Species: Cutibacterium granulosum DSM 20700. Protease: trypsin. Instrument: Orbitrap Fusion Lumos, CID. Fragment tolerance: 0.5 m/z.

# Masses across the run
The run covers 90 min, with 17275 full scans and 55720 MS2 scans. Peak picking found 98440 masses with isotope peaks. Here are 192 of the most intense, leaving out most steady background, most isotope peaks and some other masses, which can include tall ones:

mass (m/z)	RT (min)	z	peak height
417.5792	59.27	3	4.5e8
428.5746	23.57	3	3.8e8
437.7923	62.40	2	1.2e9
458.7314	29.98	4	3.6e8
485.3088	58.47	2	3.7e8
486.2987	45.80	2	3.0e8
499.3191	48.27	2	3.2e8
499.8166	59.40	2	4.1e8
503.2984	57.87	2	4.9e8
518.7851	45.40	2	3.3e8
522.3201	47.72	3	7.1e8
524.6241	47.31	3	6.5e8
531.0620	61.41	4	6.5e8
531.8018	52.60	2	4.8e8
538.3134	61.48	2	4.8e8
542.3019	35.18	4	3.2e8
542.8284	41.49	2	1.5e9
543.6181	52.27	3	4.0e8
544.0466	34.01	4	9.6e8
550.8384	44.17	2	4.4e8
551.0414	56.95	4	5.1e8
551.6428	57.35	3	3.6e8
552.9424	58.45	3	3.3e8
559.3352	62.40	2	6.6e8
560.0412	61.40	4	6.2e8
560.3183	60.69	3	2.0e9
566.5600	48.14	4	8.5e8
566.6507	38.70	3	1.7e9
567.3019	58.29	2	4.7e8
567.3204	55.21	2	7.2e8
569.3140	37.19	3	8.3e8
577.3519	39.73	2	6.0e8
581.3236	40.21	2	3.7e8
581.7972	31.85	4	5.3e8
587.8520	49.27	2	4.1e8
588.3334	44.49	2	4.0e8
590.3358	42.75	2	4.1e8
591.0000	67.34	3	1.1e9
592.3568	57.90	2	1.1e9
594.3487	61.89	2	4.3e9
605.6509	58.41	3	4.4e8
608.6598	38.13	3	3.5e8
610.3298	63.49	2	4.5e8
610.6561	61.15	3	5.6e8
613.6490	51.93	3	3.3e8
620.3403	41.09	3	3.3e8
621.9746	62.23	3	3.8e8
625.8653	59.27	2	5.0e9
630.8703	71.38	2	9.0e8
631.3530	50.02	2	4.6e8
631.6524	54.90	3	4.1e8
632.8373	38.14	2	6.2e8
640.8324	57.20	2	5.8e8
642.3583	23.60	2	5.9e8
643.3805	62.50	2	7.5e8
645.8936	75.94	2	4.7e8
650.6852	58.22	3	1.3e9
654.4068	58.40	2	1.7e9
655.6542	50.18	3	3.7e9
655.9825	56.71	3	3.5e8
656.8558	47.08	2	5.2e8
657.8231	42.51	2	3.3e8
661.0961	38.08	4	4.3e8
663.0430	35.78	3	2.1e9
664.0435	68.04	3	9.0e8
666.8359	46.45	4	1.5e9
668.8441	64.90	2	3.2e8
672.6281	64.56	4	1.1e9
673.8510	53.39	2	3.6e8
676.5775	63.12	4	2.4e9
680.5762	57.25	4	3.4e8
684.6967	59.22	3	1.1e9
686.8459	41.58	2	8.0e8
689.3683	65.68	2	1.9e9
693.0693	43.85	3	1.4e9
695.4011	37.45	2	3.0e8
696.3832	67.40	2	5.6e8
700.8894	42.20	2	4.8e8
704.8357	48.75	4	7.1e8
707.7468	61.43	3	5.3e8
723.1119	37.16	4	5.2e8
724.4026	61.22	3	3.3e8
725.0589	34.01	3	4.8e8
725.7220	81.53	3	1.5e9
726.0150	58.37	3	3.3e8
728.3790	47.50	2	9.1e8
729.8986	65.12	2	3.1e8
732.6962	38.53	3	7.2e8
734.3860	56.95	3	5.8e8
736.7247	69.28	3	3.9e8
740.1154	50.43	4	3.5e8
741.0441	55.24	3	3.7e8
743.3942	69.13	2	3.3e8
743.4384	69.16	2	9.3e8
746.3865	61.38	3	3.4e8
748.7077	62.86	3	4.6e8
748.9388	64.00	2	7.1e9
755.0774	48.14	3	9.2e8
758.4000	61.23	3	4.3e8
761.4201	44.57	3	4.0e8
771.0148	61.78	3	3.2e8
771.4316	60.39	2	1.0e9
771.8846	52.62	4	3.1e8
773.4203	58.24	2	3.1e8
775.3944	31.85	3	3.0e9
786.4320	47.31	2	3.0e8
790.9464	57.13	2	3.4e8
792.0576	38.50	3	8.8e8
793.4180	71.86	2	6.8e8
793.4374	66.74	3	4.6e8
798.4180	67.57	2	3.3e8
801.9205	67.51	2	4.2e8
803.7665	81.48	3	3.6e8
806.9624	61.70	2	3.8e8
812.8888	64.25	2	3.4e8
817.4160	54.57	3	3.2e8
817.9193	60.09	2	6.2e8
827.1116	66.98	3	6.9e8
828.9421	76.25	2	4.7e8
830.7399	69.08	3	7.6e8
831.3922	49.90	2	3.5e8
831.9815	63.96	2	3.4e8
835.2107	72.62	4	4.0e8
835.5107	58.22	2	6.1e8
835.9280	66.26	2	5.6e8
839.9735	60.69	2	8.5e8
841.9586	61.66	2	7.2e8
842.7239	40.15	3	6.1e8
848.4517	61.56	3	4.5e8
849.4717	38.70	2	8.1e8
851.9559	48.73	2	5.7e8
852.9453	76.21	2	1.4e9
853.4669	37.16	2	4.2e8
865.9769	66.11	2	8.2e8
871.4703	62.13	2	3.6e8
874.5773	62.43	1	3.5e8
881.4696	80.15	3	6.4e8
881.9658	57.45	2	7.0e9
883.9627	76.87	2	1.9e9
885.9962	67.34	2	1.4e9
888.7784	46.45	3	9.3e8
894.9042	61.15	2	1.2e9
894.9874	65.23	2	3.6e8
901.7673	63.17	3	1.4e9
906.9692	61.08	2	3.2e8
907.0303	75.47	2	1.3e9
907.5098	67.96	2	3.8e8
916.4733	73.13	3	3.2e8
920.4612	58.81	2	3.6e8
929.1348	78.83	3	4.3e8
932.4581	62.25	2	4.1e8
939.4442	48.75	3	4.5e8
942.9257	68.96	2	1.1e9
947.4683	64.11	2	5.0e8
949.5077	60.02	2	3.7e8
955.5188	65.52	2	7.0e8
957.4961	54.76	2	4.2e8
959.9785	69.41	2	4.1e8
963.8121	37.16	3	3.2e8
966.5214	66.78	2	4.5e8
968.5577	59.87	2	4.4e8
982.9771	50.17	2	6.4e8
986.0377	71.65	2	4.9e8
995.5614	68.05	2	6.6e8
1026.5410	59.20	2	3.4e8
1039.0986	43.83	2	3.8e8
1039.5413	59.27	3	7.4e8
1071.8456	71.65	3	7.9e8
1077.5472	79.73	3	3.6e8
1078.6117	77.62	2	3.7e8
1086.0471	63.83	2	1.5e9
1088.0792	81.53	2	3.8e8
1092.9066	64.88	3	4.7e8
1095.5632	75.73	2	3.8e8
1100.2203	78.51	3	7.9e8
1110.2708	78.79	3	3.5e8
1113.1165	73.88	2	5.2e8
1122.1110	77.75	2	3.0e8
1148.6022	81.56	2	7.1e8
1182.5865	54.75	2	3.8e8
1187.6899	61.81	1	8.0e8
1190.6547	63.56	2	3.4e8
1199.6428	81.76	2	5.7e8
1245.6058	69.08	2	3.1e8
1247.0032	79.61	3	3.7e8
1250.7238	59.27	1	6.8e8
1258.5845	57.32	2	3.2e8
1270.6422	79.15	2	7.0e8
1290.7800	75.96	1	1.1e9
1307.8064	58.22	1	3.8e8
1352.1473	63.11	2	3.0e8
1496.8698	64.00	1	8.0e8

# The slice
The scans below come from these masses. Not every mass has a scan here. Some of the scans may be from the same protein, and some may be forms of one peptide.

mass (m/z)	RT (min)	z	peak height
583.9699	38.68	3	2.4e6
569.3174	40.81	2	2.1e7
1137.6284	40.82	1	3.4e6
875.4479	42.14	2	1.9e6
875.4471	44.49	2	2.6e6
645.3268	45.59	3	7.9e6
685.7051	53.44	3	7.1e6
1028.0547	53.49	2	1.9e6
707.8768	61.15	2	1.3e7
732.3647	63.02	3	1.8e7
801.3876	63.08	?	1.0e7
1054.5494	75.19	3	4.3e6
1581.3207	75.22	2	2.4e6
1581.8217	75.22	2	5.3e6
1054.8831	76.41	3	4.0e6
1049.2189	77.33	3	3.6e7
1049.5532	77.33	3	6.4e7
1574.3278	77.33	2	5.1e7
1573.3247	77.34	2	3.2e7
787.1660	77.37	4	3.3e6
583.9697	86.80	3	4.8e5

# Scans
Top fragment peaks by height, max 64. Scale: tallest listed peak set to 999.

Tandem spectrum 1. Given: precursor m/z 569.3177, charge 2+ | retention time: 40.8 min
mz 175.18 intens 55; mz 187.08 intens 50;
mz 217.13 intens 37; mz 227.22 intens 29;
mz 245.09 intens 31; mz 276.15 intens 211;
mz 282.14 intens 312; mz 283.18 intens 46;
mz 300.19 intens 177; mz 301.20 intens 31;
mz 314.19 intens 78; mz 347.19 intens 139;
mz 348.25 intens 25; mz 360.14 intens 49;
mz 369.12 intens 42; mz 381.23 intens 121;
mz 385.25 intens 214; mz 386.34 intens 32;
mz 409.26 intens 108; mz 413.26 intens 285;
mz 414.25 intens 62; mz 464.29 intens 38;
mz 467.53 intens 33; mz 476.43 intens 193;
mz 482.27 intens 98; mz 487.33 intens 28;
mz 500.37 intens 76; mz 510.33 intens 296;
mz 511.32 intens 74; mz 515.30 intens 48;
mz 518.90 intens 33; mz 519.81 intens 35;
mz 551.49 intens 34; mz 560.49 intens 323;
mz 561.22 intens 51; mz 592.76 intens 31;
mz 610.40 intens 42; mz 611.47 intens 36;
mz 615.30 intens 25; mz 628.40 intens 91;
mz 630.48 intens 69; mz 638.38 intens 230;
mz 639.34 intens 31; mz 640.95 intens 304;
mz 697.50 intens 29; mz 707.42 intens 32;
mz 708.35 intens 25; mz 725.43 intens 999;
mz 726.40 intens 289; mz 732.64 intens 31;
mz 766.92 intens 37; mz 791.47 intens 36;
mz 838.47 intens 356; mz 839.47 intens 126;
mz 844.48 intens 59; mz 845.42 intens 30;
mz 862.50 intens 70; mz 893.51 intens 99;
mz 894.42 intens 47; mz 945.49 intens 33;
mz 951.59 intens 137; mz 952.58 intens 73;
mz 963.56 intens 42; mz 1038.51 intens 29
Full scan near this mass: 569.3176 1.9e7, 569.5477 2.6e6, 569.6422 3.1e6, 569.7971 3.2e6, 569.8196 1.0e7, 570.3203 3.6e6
Peak identities:
725.43,y6
838.47,y7
560.49,p-18^2
282.14,b3-18
510.33,y4
726.40,y6+i
413.26,b4
638.38,y5
385.25,a4
276.15,y2
476.43,y8^2
300.19,b3
347.19,y3
951.59,y8
839.47,y7+i
482.27,b5-18
628.40,b6
500.37,b5
511.32,y4+i
952.58,y8+i
862.50,b8
414.25,b4+i
844.48,b8-18
175.18,y1
187.08,b2
610.40,b6-18
963.56,b9
791.47,b7
519.81,y9^2
945.49,b9-18
707.42,y6-18
639.34,y5+i
1038.51,y9
Leading candidate: VSLLSQYATR
Certainty: 0.99

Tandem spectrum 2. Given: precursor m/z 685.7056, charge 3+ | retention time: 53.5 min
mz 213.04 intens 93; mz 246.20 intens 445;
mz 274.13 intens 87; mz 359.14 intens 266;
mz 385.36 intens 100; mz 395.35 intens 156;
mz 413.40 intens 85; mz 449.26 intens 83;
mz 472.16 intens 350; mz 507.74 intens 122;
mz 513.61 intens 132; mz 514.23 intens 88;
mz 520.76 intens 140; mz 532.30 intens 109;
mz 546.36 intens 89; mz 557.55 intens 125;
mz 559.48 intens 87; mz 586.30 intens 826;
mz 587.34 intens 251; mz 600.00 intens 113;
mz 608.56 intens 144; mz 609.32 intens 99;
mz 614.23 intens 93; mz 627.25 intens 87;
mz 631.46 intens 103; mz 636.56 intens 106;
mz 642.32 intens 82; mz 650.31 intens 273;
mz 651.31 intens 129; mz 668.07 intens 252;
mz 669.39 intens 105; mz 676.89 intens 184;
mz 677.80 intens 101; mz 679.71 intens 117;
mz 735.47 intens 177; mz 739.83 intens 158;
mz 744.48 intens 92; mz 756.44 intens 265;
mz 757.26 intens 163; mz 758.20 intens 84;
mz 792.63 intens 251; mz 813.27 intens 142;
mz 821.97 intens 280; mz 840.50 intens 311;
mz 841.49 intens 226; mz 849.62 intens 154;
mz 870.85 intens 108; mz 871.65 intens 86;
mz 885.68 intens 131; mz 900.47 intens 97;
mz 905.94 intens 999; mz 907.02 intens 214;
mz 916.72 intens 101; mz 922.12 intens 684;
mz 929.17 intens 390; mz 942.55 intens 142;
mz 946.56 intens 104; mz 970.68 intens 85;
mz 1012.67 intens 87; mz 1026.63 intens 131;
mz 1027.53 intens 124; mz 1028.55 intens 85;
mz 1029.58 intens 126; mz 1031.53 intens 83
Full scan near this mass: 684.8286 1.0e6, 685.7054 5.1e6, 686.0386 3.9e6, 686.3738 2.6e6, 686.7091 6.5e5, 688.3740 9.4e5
Peak identities:
905.94,b17^2
586.30,y5
246.20,y2
929.17,y17^2
472.16,y4
840.50,b8
650.31,b12^2
359.14,y3
756.44,y7
792.63,b15^2
587.34,y5+i
735.47,b14^2
757.26,y7+i
608.56,y11^2
942.55,y9
1026.63,b9
885.68,y8
1029.58,y10
557.55,b10^2
Leading candidate: VVAADREVWSGEAVNIIAR
Certainty: 0.99

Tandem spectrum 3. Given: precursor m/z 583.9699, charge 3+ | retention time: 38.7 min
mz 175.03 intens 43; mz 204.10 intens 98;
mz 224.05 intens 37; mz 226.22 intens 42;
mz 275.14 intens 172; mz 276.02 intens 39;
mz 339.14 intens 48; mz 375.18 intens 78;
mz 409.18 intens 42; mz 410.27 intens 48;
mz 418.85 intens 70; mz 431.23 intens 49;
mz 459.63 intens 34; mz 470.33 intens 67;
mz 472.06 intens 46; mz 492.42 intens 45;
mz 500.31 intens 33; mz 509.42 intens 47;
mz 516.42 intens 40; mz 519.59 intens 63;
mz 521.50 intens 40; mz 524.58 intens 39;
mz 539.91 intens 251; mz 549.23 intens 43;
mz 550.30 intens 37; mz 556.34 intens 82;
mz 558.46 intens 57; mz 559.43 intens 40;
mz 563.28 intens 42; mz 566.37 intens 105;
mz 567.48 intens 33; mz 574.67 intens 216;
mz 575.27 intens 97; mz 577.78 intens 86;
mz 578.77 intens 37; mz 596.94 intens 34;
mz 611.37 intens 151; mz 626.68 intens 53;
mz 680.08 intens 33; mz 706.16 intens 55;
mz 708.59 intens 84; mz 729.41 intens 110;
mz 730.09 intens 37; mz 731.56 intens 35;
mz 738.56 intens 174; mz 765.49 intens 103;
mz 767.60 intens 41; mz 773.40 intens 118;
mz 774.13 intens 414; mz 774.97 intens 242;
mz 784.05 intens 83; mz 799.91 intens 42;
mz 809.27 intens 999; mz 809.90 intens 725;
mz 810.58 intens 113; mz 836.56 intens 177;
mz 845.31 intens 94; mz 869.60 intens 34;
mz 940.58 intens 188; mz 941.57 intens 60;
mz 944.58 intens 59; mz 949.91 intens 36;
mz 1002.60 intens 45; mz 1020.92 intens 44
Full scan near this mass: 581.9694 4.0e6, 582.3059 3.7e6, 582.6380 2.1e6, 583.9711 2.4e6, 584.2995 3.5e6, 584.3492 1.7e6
Peak identities:
809.27,b16^2
774.13,b15^2
738.56,b14^2
275.14,y3
729.41,b14-18^2
566.37,b5
204.10,y2
431.23,b8^2
567.48,b5+i
Leading candidate: LHDSITGHVSVETVAAN
Certainty: 0.75

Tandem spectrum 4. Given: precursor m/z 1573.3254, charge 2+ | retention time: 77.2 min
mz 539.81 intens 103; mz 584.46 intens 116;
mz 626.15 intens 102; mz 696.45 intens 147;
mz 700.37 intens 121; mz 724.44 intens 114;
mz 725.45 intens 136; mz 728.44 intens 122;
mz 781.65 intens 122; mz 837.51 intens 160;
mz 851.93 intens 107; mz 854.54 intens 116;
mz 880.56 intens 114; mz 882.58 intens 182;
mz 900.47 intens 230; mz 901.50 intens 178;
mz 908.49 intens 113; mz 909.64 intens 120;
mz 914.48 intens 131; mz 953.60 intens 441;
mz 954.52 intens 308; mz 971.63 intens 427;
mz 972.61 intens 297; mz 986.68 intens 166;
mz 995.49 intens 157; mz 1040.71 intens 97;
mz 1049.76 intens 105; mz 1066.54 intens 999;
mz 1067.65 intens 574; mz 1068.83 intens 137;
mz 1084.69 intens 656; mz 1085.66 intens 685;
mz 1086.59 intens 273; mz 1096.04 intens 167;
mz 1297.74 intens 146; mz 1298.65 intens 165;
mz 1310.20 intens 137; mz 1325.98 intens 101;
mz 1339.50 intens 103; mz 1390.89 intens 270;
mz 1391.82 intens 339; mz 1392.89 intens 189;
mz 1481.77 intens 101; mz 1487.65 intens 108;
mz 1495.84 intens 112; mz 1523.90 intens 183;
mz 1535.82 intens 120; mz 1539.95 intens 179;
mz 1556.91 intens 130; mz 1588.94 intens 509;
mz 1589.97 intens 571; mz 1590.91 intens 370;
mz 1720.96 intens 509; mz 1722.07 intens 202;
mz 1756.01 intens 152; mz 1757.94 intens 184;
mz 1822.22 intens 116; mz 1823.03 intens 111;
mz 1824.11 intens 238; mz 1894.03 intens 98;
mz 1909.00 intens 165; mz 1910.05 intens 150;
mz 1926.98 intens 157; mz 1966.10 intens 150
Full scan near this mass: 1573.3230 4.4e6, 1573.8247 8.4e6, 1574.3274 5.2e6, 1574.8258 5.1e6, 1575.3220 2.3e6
Peak identities:
1066.54,b12-18
1084.69,b12
1067.65,b12-18+i
1589.97,y16+i
1588.94,y16
953.60,b11-18
971.63,b11
954.52,b11-18+i
972.61,b11+i
1390.89,y14
900.47,b10
882.58,b10-18
1539.95,b17-18
837.51,y8
1756.01,b19
1297.74,a15
724.44,y7
1487.65,y31^2
Leading candidate: TAVAWGTAAAALPGSTMPTPAQADAIGVSLVHL
Certainty: 0.90

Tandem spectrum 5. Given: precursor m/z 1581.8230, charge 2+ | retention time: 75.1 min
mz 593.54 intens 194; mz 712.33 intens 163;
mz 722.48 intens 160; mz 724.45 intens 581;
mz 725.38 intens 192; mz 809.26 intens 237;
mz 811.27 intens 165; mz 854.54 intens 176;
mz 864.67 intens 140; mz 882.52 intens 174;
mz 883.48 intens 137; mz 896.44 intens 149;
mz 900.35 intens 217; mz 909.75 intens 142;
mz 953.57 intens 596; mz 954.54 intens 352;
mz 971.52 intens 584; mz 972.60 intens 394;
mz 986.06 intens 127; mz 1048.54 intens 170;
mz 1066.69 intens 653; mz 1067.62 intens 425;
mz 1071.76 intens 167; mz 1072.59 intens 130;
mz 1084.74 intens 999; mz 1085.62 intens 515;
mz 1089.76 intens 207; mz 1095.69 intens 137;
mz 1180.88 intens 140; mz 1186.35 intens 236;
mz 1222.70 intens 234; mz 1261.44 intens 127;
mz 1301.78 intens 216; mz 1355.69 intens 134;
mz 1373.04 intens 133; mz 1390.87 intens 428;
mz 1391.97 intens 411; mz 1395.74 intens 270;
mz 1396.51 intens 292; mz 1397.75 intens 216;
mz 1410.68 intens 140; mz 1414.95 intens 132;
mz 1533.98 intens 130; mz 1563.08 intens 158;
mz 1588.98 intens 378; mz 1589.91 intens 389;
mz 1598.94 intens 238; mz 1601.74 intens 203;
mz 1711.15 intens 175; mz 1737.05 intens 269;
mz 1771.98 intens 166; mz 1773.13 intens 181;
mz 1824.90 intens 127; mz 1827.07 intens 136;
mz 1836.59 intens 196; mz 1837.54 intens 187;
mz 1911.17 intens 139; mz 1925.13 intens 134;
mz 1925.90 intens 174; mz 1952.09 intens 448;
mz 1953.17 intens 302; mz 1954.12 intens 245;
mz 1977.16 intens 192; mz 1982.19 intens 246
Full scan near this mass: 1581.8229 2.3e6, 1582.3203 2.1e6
Peak identities:
1084.74,b12
1066.69,b12-18
953.57,b11-18
971.52,b11
724.45,y7
1085.62,b12+i
1390.87,y14
1067.62,b12-18+i
1391.97,y14+i
972.60,b11+i
1589.91,y16+i
1588.98,y16
954.54,b11-18+i
1222.70,y12
900.35,b10
725.38,y7+i
1773.13,b19+i
882.52,b10-18
1771.98,b19
811.27,b9-18
Leading candidate: TAVAWGTAAAALPGSTM[+15.9949]PTPAQADAIGVSLVHL picked at isotope +1
Certainty: 0.90

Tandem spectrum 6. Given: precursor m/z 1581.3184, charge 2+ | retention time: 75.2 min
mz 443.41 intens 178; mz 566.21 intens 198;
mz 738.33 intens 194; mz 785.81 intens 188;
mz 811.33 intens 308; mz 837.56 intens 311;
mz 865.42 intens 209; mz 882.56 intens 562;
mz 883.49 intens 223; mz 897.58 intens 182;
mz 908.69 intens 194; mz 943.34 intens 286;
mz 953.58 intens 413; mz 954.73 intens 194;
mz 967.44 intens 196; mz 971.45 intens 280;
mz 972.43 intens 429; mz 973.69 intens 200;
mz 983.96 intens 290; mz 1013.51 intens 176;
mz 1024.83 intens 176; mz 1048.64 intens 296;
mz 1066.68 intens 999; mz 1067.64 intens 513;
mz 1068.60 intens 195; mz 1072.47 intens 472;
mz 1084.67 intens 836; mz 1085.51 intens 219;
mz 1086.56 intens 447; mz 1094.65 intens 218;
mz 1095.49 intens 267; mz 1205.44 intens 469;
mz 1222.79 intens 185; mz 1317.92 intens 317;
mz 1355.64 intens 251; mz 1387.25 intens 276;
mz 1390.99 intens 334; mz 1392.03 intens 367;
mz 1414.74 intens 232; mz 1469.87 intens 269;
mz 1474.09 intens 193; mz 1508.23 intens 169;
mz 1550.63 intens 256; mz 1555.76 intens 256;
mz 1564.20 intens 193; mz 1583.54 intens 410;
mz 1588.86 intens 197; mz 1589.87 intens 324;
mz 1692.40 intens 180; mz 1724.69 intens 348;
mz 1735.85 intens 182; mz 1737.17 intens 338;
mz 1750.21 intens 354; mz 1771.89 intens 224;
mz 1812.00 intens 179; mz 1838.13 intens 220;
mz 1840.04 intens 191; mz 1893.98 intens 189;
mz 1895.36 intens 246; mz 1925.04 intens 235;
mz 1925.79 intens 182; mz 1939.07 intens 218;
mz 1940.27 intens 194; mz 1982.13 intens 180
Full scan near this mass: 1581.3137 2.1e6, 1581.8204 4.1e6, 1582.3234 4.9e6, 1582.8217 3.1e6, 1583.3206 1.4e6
Compared with scan 4, the neutral mass is about 15.99 Da heavier. Shared peaks include that scan's b11, b12, y8, y14 and y16. Moved by the same mass: scan 4's b19 to 1771.89.
Peak identities:
1066.68,b12-18
1084.67,b12
882.56,b10-18
1067.64,b12-18+i
953.58,b11-18
1390.99,y14
837.56,y8
811.33,b9-18
971.45,b11
1555.76,b17-18
1771.89,b19
883.49,b10-18+i
1085.51,b12+i
1094.65,y11
1588.86,y16
908.69,y9
954.73,b11-18+i
1222.79,y12
1735.85,y17
Leading candidate: TAVAWGTAAAALPGSTM[+15.9949]PTPAQADAIGVSLVHL
Certainty: 0.90

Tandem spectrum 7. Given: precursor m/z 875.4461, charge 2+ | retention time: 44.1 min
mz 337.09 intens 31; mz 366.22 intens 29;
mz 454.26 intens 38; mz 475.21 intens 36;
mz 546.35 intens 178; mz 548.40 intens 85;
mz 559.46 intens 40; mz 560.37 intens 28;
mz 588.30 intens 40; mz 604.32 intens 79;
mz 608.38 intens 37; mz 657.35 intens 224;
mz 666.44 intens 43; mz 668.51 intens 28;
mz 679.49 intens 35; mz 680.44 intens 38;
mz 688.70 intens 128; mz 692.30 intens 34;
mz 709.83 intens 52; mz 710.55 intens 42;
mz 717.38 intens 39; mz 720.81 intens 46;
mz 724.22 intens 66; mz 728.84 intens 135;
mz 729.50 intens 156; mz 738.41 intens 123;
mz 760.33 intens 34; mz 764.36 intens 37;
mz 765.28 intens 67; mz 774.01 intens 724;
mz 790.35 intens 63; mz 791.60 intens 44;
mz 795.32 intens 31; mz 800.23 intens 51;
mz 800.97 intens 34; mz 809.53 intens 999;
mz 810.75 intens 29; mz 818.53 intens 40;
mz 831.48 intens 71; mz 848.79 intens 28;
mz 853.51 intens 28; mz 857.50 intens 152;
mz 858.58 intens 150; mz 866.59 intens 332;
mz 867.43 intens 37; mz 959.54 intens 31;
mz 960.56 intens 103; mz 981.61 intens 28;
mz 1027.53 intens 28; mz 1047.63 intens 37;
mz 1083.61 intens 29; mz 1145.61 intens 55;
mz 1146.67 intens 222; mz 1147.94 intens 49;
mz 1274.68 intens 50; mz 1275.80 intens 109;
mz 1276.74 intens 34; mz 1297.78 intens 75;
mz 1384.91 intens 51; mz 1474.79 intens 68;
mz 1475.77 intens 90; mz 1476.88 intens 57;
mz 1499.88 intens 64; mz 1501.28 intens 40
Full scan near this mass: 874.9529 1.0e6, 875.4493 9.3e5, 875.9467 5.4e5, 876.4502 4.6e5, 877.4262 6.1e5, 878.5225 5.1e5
Peak identities:
809.53,b16^2
774.01,b15^2
866.59,p-18^2
1146.67,b11
729.50,b14-18^2
738.41,b14^2
1275.80,b12
960.56,b9
1475.77,b14
548.40,b5-18
604.32,y6
1297.78,y13
1499.88,y15
1476.88,b14+i
1384.91,y14
1047.63,b10
475.21,y5
1276.74,b12+i
366.22,b3
1083.61,y11
Leading candidate: LHDSITGHVSVETVAAN
Certainty: 0.99

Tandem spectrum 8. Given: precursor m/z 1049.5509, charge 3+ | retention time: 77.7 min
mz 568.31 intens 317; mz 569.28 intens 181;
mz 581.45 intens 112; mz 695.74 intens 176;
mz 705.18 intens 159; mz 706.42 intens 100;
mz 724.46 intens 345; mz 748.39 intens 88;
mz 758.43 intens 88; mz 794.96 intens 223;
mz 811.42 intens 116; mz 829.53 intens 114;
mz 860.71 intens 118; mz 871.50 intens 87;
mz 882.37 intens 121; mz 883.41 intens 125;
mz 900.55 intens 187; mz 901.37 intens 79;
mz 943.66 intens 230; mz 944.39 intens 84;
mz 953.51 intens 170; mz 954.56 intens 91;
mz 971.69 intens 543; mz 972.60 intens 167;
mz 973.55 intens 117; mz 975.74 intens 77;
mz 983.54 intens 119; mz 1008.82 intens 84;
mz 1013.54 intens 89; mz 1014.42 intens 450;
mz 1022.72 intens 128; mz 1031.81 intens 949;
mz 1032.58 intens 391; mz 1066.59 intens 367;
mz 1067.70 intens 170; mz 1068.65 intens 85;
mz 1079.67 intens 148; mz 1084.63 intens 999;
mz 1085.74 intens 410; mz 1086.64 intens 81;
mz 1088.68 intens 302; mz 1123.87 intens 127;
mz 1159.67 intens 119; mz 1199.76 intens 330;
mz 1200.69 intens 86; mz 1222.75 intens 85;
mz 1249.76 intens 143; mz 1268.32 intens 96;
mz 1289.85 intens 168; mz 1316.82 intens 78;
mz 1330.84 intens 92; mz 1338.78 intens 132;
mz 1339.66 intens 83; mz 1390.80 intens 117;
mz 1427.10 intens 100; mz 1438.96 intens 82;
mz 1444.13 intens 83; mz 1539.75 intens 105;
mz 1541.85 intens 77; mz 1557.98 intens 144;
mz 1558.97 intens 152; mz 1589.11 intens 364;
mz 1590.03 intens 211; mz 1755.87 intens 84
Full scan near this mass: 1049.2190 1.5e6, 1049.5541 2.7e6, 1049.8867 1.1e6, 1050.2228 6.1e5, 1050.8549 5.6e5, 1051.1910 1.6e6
Peak identities:
1084.63,b12
1031.81,y21^2
971.69,b11
1085.74,b12+i
1066.59,b12-18
1589.11,y16
724.46,y7
568.31,y5
794.96,y16^2
1590.03,y16+i
900.55,b10
953.51,b11-18 or b21-18^2
1067.70,b12-18+i
1289.85,b28^2
972.60,b11+i
705.18,b16-18^2
1558.97,b17+i
1557.98,b17
1022.72,y21-18^2
1123.87,y23^2
860.71,y17^2
1390.80,y14
811.42,b9-18
829.53,b9
758.43,b8
1222.75,y12
1755.87,b19
901.37,b10+i
Leading candidate: TAVAWGTAAAALPGSTMPTPAQADAIGVSLVHL picked at isotope +1
Certainty: 0.90

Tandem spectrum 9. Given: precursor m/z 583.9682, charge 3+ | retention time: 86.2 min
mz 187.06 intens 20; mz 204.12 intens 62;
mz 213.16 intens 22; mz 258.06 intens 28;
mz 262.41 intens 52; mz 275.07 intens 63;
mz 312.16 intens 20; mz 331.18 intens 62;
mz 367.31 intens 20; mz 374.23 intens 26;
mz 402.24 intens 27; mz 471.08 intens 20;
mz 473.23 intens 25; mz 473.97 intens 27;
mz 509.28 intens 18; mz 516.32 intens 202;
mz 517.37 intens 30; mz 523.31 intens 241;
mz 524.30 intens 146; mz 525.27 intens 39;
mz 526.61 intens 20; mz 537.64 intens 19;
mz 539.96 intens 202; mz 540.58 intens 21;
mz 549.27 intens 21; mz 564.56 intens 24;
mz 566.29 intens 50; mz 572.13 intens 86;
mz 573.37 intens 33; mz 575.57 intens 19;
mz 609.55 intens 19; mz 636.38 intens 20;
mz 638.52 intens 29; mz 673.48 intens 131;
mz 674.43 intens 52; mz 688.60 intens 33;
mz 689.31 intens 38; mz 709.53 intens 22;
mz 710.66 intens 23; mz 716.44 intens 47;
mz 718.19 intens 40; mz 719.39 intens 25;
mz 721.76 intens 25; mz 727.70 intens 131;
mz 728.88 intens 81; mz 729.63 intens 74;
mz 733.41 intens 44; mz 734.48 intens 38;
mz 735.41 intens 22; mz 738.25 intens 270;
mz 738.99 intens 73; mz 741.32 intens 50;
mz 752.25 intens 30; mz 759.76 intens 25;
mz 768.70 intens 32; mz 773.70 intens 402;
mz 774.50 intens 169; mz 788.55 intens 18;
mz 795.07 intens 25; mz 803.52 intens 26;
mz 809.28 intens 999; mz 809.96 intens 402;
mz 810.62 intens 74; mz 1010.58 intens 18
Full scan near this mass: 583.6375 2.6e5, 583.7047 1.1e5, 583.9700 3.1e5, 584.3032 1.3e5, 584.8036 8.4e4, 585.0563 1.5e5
The same neutral mass as scan 7, in a different charge state, but 42 min later. Shared peaks include that scan's b14^2, b15^2 and b16^2.
Peak identities:
809.28,b16^2
773.70,b15^2
738.25,b14^2
516.32,b15^3
539.96,b16^3
275.07,y3
204.12,y2
566.29,b5
638.52,b12^2
258.06,y3-17
374.23,y4
187.06,y2-17
Leading candidate: LHDSITGHVSVETVAAN
Certainty: 0.90

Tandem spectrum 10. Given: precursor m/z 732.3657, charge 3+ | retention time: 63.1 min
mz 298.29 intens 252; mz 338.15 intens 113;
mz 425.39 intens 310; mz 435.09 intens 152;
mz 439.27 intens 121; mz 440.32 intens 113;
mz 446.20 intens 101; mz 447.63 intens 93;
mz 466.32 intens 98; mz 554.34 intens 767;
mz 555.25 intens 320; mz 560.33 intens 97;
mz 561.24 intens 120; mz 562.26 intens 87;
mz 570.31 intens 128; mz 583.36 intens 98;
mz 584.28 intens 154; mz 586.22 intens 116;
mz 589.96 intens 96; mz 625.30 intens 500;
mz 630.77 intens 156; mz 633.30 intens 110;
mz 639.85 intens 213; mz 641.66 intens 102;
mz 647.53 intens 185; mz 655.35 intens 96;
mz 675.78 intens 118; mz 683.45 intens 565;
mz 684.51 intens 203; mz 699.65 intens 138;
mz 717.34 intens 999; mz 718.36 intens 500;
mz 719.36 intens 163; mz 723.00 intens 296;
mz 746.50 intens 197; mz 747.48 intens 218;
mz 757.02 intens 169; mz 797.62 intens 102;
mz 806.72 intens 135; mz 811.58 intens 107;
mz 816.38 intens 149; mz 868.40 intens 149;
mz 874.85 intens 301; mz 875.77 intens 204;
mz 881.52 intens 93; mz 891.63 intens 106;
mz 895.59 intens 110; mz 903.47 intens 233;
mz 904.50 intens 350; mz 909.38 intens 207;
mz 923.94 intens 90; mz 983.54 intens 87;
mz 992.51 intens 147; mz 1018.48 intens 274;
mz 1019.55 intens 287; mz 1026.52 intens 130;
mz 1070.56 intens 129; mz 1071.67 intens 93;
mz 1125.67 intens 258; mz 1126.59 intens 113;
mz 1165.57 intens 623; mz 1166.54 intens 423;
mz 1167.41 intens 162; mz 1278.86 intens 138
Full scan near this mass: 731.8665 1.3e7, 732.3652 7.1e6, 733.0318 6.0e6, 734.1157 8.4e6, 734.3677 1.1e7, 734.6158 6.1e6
Peak identities: none made
Leading candidate: unassigned

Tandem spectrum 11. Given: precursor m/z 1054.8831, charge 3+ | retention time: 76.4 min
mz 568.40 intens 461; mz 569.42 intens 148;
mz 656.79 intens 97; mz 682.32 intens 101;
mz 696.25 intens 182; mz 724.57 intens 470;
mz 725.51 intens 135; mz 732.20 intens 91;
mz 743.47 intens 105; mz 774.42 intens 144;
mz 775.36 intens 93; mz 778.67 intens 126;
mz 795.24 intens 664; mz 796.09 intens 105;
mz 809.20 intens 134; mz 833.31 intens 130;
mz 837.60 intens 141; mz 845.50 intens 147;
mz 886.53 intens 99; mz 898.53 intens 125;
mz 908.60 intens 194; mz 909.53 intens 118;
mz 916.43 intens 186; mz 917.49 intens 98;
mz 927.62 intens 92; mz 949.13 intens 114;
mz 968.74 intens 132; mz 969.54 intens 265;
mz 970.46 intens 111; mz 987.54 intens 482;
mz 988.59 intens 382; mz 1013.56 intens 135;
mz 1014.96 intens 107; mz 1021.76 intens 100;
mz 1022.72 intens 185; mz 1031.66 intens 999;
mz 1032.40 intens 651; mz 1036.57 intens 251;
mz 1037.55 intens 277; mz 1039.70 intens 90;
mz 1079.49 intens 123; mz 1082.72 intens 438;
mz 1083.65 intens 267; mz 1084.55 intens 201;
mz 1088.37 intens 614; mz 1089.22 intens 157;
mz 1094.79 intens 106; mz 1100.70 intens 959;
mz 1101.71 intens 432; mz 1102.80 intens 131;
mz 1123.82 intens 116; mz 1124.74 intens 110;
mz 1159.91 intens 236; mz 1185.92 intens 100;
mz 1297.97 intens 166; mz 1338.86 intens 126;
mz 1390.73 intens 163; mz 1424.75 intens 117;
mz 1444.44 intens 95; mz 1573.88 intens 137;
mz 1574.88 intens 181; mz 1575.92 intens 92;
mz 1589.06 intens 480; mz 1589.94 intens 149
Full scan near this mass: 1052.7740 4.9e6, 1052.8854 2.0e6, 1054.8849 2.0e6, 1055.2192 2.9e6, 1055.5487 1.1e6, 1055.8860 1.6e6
Peak identities:
1031.66,y21^2
1100.70,b12
795.24,y16^2
1088.37,y22^2
987.54,b11
1589.06,y16
724.57,y7
568.40,y5
1082.72,b12-18
1101.71,b12+i
988.59,b11+i
1083.65,b12-18+i
969.54,b11-18
908.60,y9
916.43,b10
1297.97,b28^2
1390.73,y14
1589.94,y16+i
569.42,y5+i
845.50,b9
774.42,b8
837.60,y8
1573.88,b17
725.51,y7+i
778.67,b17-18^2
898.53,b10-18
909.53,y9+i
1424.75,b16-18
1123.82,y23^2
970.46,b11-18+i
1094.79,y11
886.53,b19^2
917.49,b10+i
775.36,b8+i
Leading candidate: TAVAW[+15.9949]GTAAAALPGSTMPTPAQADAIGVSLVHL picked at isotope +1
Certainty: 0.90

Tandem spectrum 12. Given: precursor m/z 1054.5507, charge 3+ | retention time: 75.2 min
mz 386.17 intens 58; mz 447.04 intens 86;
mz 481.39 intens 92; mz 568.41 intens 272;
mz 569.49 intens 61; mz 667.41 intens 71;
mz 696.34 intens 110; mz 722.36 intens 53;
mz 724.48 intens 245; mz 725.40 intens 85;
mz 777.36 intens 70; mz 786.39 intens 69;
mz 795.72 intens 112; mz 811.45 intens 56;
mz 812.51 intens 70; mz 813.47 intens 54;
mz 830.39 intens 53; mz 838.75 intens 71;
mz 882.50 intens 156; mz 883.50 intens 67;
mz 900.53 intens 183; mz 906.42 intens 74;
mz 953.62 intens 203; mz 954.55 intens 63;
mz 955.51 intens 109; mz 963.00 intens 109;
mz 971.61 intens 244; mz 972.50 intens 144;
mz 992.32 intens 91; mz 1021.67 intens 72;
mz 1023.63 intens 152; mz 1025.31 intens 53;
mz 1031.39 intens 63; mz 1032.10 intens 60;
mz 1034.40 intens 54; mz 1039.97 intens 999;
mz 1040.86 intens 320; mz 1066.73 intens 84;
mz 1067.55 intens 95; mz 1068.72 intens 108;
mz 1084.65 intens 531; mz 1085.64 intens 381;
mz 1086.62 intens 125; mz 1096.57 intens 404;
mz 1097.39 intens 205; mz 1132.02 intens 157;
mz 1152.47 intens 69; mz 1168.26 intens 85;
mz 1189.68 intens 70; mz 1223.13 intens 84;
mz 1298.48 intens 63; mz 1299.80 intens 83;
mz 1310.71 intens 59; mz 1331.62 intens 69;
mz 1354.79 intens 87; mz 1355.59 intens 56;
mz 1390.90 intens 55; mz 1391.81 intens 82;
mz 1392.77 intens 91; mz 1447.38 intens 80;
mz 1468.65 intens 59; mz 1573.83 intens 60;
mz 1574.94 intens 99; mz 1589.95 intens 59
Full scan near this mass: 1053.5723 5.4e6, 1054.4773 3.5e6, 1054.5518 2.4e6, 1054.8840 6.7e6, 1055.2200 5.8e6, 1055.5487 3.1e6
The same neutral mass as scan 6, in a different charge state and at about the same time. Recurring here: that scan's b11, b12 and y14.
Peak identities:
1039.97,y21^2
1084.65,b12
1096.57,y22^2
1085.64,b12+i
568.41,y5
724.48,y7
971.61,b11
953.62,b11-18 or y19-18^2
900.53,b10
1132.02,y23^2
882.50,b10-18
1023.63,y10
972.50,b11+i
481.39,y4
725.40,y7+i
1447.38,b31^2
667.41,y6
883.50,b10-18+i
569.49,y5+i
1573.83,b17
811.45,b9-18
1390.90,y14
Leading candidate: TAVAWGTAAAALPGSTM[+15.9949]PTPAQADAIGVSLVHL
Certainty: 0.90

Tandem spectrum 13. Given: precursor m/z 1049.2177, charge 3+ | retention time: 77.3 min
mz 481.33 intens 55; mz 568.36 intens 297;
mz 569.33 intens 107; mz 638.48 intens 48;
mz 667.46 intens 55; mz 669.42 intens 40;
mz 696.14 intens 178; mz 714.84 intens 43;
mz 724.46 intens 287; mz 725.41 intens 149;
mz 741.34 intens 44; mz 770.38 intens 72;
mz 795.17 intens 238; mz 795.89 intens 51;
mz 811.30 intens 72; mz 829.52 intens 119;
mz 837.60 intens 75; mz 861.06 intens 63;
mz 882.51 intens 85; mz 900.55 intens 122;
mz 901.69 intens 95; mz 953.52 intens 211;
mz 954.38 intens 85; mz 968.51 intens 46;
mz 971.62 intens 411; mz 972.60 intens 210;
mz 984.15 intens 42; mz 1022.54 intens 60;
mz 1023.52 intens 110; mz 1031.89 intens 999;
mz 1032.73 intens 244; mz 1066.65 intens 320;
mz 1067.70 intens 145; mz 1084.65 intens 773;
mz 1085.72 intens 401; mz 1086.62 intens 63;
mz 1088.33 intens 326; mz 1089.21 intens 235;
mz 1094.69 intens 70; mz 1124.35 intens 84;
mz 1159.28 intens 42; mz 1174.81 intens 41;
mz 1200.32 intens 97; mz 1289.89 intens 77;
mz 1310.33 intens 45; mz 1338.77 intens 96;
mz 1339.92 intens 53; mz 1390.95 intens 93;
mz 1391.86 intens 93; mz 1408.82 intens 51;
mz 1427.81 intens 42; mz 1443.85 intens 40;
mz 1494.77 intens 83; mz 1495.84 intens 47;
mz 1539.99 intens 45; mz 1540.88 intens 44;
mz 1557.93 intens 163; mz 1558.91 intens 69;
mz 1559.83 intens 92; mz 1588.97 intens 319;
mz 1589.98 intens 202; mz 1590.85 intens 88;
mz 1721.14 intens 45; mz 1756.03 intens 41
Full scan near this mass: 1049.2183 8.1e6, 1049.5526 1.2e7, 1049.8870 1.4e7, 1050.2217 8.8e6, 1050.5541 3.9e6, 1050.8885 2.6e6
The same neutral mass as scan 4, at another charge and at about the same time. Shared peaks include scan 4's b10, b11, b12, b19, y7, y8, y14 and y16.
Peak identities:
1031.89,y21^2
1084.65,b12
971.62,b11
1085.72,b12+i
1088.33,y22^2
1066.65,b12-18
1588.97,y16
568.36,y5 or b6-18
724.46,y7
795.17,y16^2
953.52,b11-18 or b21-18^2
972.60,b11+i
1589.98,y16+i
696.14,y14^2
1557.93,b17
725.41,y7+i
1067.70,b12-18+i
900.55,b10
829.52,b9
1023.52,y10
1390.95,y14
1391.86,y14+i
882.51,b10-18
1289.89,b28^2
837.60,y8
770.38,b17-18^2
1094.69,y11
1558.91,b17+i
481.33,y4
667.46,y6
1408.82,b16-18
1159.28,y24^2
1756.03,b19
669.42,b7-18
Leading candidate: TAVAWGTAAAALPGSTMPTPAQADAIGVSLVHL
Certainty: 0.90

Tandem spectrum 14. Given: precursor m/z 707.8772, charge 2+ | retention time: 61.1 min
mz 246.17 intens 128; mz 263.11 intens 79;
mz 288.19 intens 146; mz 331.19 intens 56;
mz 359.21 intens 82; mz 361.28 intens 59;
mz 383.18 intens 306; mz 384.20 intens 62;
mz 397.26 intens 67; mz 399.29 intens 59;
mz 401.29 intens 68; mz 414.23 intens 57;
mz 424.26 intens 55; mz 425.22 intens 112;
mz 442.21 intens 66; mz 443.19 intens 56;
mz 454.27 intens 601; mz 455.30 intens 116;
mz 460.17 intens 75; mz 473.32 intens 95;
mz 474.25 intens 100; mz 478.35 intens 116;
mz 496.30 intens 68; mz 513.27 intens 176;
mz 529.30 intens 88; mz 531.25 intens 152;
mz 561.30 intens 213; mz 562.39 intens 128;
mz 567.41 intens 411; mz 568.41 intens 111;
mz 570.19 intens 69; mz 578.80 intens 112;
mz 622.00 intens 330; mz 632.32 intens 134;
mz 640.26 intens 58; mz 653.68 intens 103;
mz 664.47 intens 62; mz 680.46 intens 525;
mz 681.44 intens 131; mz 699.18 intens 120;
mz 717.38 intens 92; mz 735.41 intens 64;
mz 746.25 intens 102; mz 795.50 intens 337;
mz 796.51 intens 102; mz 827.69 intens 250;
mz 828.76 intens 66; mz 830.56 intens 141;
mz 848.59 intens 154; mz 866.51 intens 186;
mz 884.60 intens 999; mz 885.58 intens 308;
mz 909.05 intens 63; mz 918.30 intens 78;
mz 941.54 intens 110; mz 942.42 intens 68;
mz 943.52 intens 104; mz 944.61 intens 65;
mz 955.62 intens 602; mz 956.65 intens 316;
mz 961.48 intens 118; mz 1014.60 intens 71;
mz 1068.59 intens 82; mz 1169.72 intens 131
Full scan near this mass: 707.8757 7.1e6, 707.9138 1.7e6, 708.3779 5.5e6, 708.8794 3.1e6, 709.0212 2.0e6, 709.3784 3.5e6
Peak identities:
884.60,y8
955.62,y9
454.27,y4
680.46,y6
567.41,y5
622.00,y12^2
956.65,y9+i
885.58,y8+i
383.18,y3
827.69,y7
866.51,y8-18
513.27,b6-18
848.59,b9
531.25,b6
1169.72,b12
681.44,y6+i
246.17,y2
699.18,p-18^2
961.48,b10
455.30,y4+i
478.35,y9^2
568.41,y5+i
943.52,b10-18
717.38,b8-18
1068.59,y10
460.17,b5
1014.60,b11-18
828.76,y7+i
442.21,b5-18
944.61,b10-18+i
735.41,b8
384.20,y3+i
414.23,y7^2
Leading candidate: GDSSLAGFLLAHAR
Certainty: 0.99

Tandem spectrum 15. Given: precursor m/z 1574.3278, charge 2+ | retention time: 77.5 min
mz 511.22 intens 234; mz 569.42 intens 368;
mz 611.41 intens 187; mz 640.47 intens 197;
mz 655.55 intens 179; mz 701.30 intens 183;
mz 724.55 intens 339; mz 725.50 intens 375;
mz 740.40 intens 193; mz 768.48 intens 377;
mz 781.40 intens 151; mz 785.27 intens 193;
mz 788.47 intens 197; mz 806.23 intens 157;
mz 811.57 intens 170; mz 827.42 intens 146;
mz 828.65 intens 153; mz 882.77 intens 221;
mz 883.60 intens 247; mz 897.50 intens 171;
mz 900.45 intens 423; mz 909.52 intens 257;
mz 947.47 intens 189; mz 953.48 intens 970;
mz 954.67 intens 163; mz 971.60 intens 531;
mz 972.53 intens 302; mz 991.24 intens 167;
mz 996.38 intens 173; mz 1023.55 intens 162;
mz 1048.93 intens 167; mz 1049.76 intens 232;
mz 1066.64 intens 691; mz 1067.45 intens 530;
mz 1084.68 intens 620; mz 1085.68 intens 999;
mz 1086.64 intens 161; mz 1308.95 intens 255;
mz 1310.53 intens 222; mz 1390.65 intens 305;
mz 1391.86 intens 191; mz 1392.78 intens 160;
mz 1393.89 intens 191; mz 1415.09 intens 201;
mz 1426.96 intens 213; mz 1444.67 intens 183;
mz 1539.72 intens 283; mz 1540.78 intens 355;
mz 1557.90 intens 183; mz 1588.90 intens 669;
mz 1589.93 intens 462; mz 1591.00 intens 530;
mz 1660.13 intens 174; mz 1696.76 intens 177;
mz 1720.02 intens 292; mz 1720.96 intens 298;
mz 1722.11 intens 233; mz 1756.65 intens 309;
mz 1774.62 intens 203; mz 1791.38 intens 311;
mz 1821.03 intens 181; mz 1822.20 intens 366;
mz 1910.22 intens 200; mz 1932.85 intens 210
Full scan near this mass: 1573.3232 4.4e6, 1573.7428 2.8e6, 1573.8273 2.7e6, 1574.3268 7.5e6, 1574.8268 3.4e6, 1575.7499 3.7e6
Peak identities:
953.48,b11-18
1066.64,b12-18
1588.90,y16
1084.68,b12
971.60,b11
1067.45,b12-18+i
1589.93,y16+i
900.45,b10
724.55,y7
972.53,b11+i
1720.96,y17+i
1720.02,y17
1426.96,b16
740.40,b8-18
1557.90,b17
1821.03,y18
811.57,b9-18
954.67,b11-18+i
1023.55,y10
Leading candidate: TAVAWGTAAAALPGSTMPTPAQADAIGVSLVHL picked at isotope +2
Certainty: 0.90

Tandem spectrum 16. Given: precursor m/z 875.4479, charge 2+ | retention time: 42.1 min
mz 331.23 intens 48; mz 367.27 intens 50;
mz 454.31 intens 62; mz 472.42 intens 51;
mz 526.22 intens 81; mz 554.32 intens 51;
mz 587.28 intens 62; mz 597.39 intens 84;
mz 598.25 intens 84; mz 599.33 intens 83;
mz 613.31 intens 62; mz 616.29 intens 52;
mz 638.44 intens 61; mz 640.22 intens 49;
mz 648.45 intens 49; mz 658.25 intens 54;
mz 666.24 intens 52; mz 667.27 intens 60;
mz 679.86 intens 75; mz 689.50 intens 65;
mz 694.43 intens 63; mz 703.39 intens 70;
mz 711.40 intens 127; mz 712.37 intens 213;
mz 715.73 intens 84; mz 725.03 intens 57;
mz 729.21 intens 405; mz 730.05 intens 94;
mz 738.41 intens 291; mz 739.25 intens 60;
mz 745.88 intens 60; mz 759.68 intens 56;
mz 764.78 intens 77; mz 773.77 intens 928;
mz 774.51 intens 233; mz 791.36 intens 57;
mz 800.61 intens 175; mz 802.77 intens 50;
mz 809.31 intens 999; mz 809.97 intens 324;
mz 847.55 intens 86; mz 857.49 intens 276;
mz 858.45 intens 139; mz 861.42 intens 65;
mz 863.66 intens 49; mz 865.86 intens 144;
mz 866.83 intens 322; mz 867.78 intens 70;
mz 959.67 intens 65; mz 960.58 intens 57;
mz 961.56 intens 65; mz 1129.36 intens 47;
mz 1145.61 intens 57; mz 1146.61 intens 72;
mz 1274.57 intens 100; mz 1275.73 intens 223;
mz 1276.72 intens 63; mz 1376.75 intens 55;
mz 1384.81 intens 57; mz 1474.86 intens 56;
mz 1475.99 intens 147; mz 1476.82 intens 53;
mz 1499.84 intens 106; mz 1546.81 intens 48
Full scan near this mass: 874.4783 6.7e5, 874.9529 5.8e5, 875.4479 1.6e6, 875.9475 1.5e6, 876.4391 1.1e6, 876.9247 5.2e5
The same precursor as scan 7, but 2 min earlier. Recurring here: scan 7's b11, b12, b14, b14^2, b16^2, y14 and y15.
Peak identities:
809.31,b16^2
866.83,p-18^2
738.41,b14^2
1275.73,b12
800.61,b16-18^2
1475.99,b14
1499.84,y15
1146.61,b11
703.39,y7
861.42,b8
1276.72,b12+i
587.28,y6-17
667.27,b6
1384.81,y14
1376.75,b13
1476.82,b14+i
1546.81,b15
Leading candidate: LHDSITGHVSVETVAAN
Certainty: 0.99

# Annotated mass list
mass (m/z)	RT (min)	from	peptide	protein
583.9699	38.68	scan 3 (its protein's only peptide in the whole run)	LHDSITGHVSVETVAAN (uncertain)	50S ribosomal protein L9 (U1FDF2), if the peptide is right (rests on one peptide)
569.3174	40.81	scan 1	VSLLSQYATR	atpC
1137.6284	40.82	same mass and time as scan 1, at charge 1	VSLLSQYATR	atpC
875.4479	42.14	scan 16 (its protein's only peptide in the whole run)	LHDSITGHVSVETVAAN	50S ribosomal protein L9 (U1FDF2) (rests on one peptide)
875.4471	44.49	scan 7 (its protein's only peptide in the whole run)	LHDSITGHVSVETVAAN	50S ribosomal protein L9 (U1FDF2) (rests on one peptide)
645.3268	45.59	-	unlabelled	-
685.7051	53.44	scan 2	VVAADREVWSGEAVNIIAR	atpC
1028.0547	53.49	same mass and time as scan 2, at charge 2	VVAADREVWSGEAVNIIAR	atpC
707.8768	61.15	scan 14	GDSSLAGFLLAHAR	1-phosphofructokinase (A0A9X5R0Q5)
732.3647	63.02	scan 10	unlabelled	-
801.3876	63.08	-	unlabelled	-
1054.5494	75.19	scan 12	TAVAWGTAAAALPGSTM[+15.9949]PTPAQADAIGVSLVHL	1-phosphofructokinase (A0A9X5R0Q5)
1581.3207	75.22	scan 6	TAVAWGTAAAALPGSTM[+15.9949]PTPAQADAIGVSLVHL	1-phosphofructokinase (A0A9X5R0Q5)
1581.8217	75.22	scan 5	TAVAWGTAAAALPGSTM[+15.9949]PTPAQADAIGVSLVHL picked at isotope +1	1-phosphofructokinase (A0A9X5R0Q5)
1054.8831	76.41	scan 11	TAVAW[+15.9949]GTAAAALPGSTMPTPAQADAIGVSLVHL picked at isotope +1	1-phosphofructokinase (A0A9X5R0Q5)
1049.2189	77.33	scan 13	TAVAWGTAAAALPGSTMPTPAQADAIGVSLVHL	1-phosphofructokinase (A0A9X5R0Q5)
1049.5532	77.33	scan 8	TAVAWGTAAAALPGSTMPTPAQADAIGVSLVHL picked at isotope +1	1-phosphofructokinase (A0A9X5R0Q5)
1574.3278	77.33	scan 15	TAVAWGTAAAALPGSTMPTPAQADAIGVSLVHL picked at isotope +2	1-phosphofructokinase (A0A9X5R0Q5)
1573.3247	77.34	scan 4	TAVAWGTAAAALPGSTMPTPAQADAIGVSLVHL	1-phosphofructokinase (A0A9X5R0Q5)
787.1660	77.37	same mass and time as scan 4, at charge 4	TAVAWGTAAAALPGSTMPTPAQADAIGVSLVHL	1-phosphofructokinase (A0A9X5R0Q5)
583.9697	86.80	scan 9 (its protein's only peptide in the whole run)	LHDSITGHVSVETVAAN	50S ribosomal protein L9 (U1FDF2) (rests on one peptide)

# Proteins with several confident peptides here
- Scans 1 and 2: 2 peptides of ATP synthase epsilon chain (atpC, U1FFG7). These scans cover residues 10-28 and 79-88 of its 138 residues.
- Scans 4, 5, 6, 8, 11, 12, 13, 14 and 15: 2 peptides of 1-phosphofructokinase (L860_08820, A0A9X5R0Q5). These scans cover residues 261-274 and 284-316 of its 316 residues.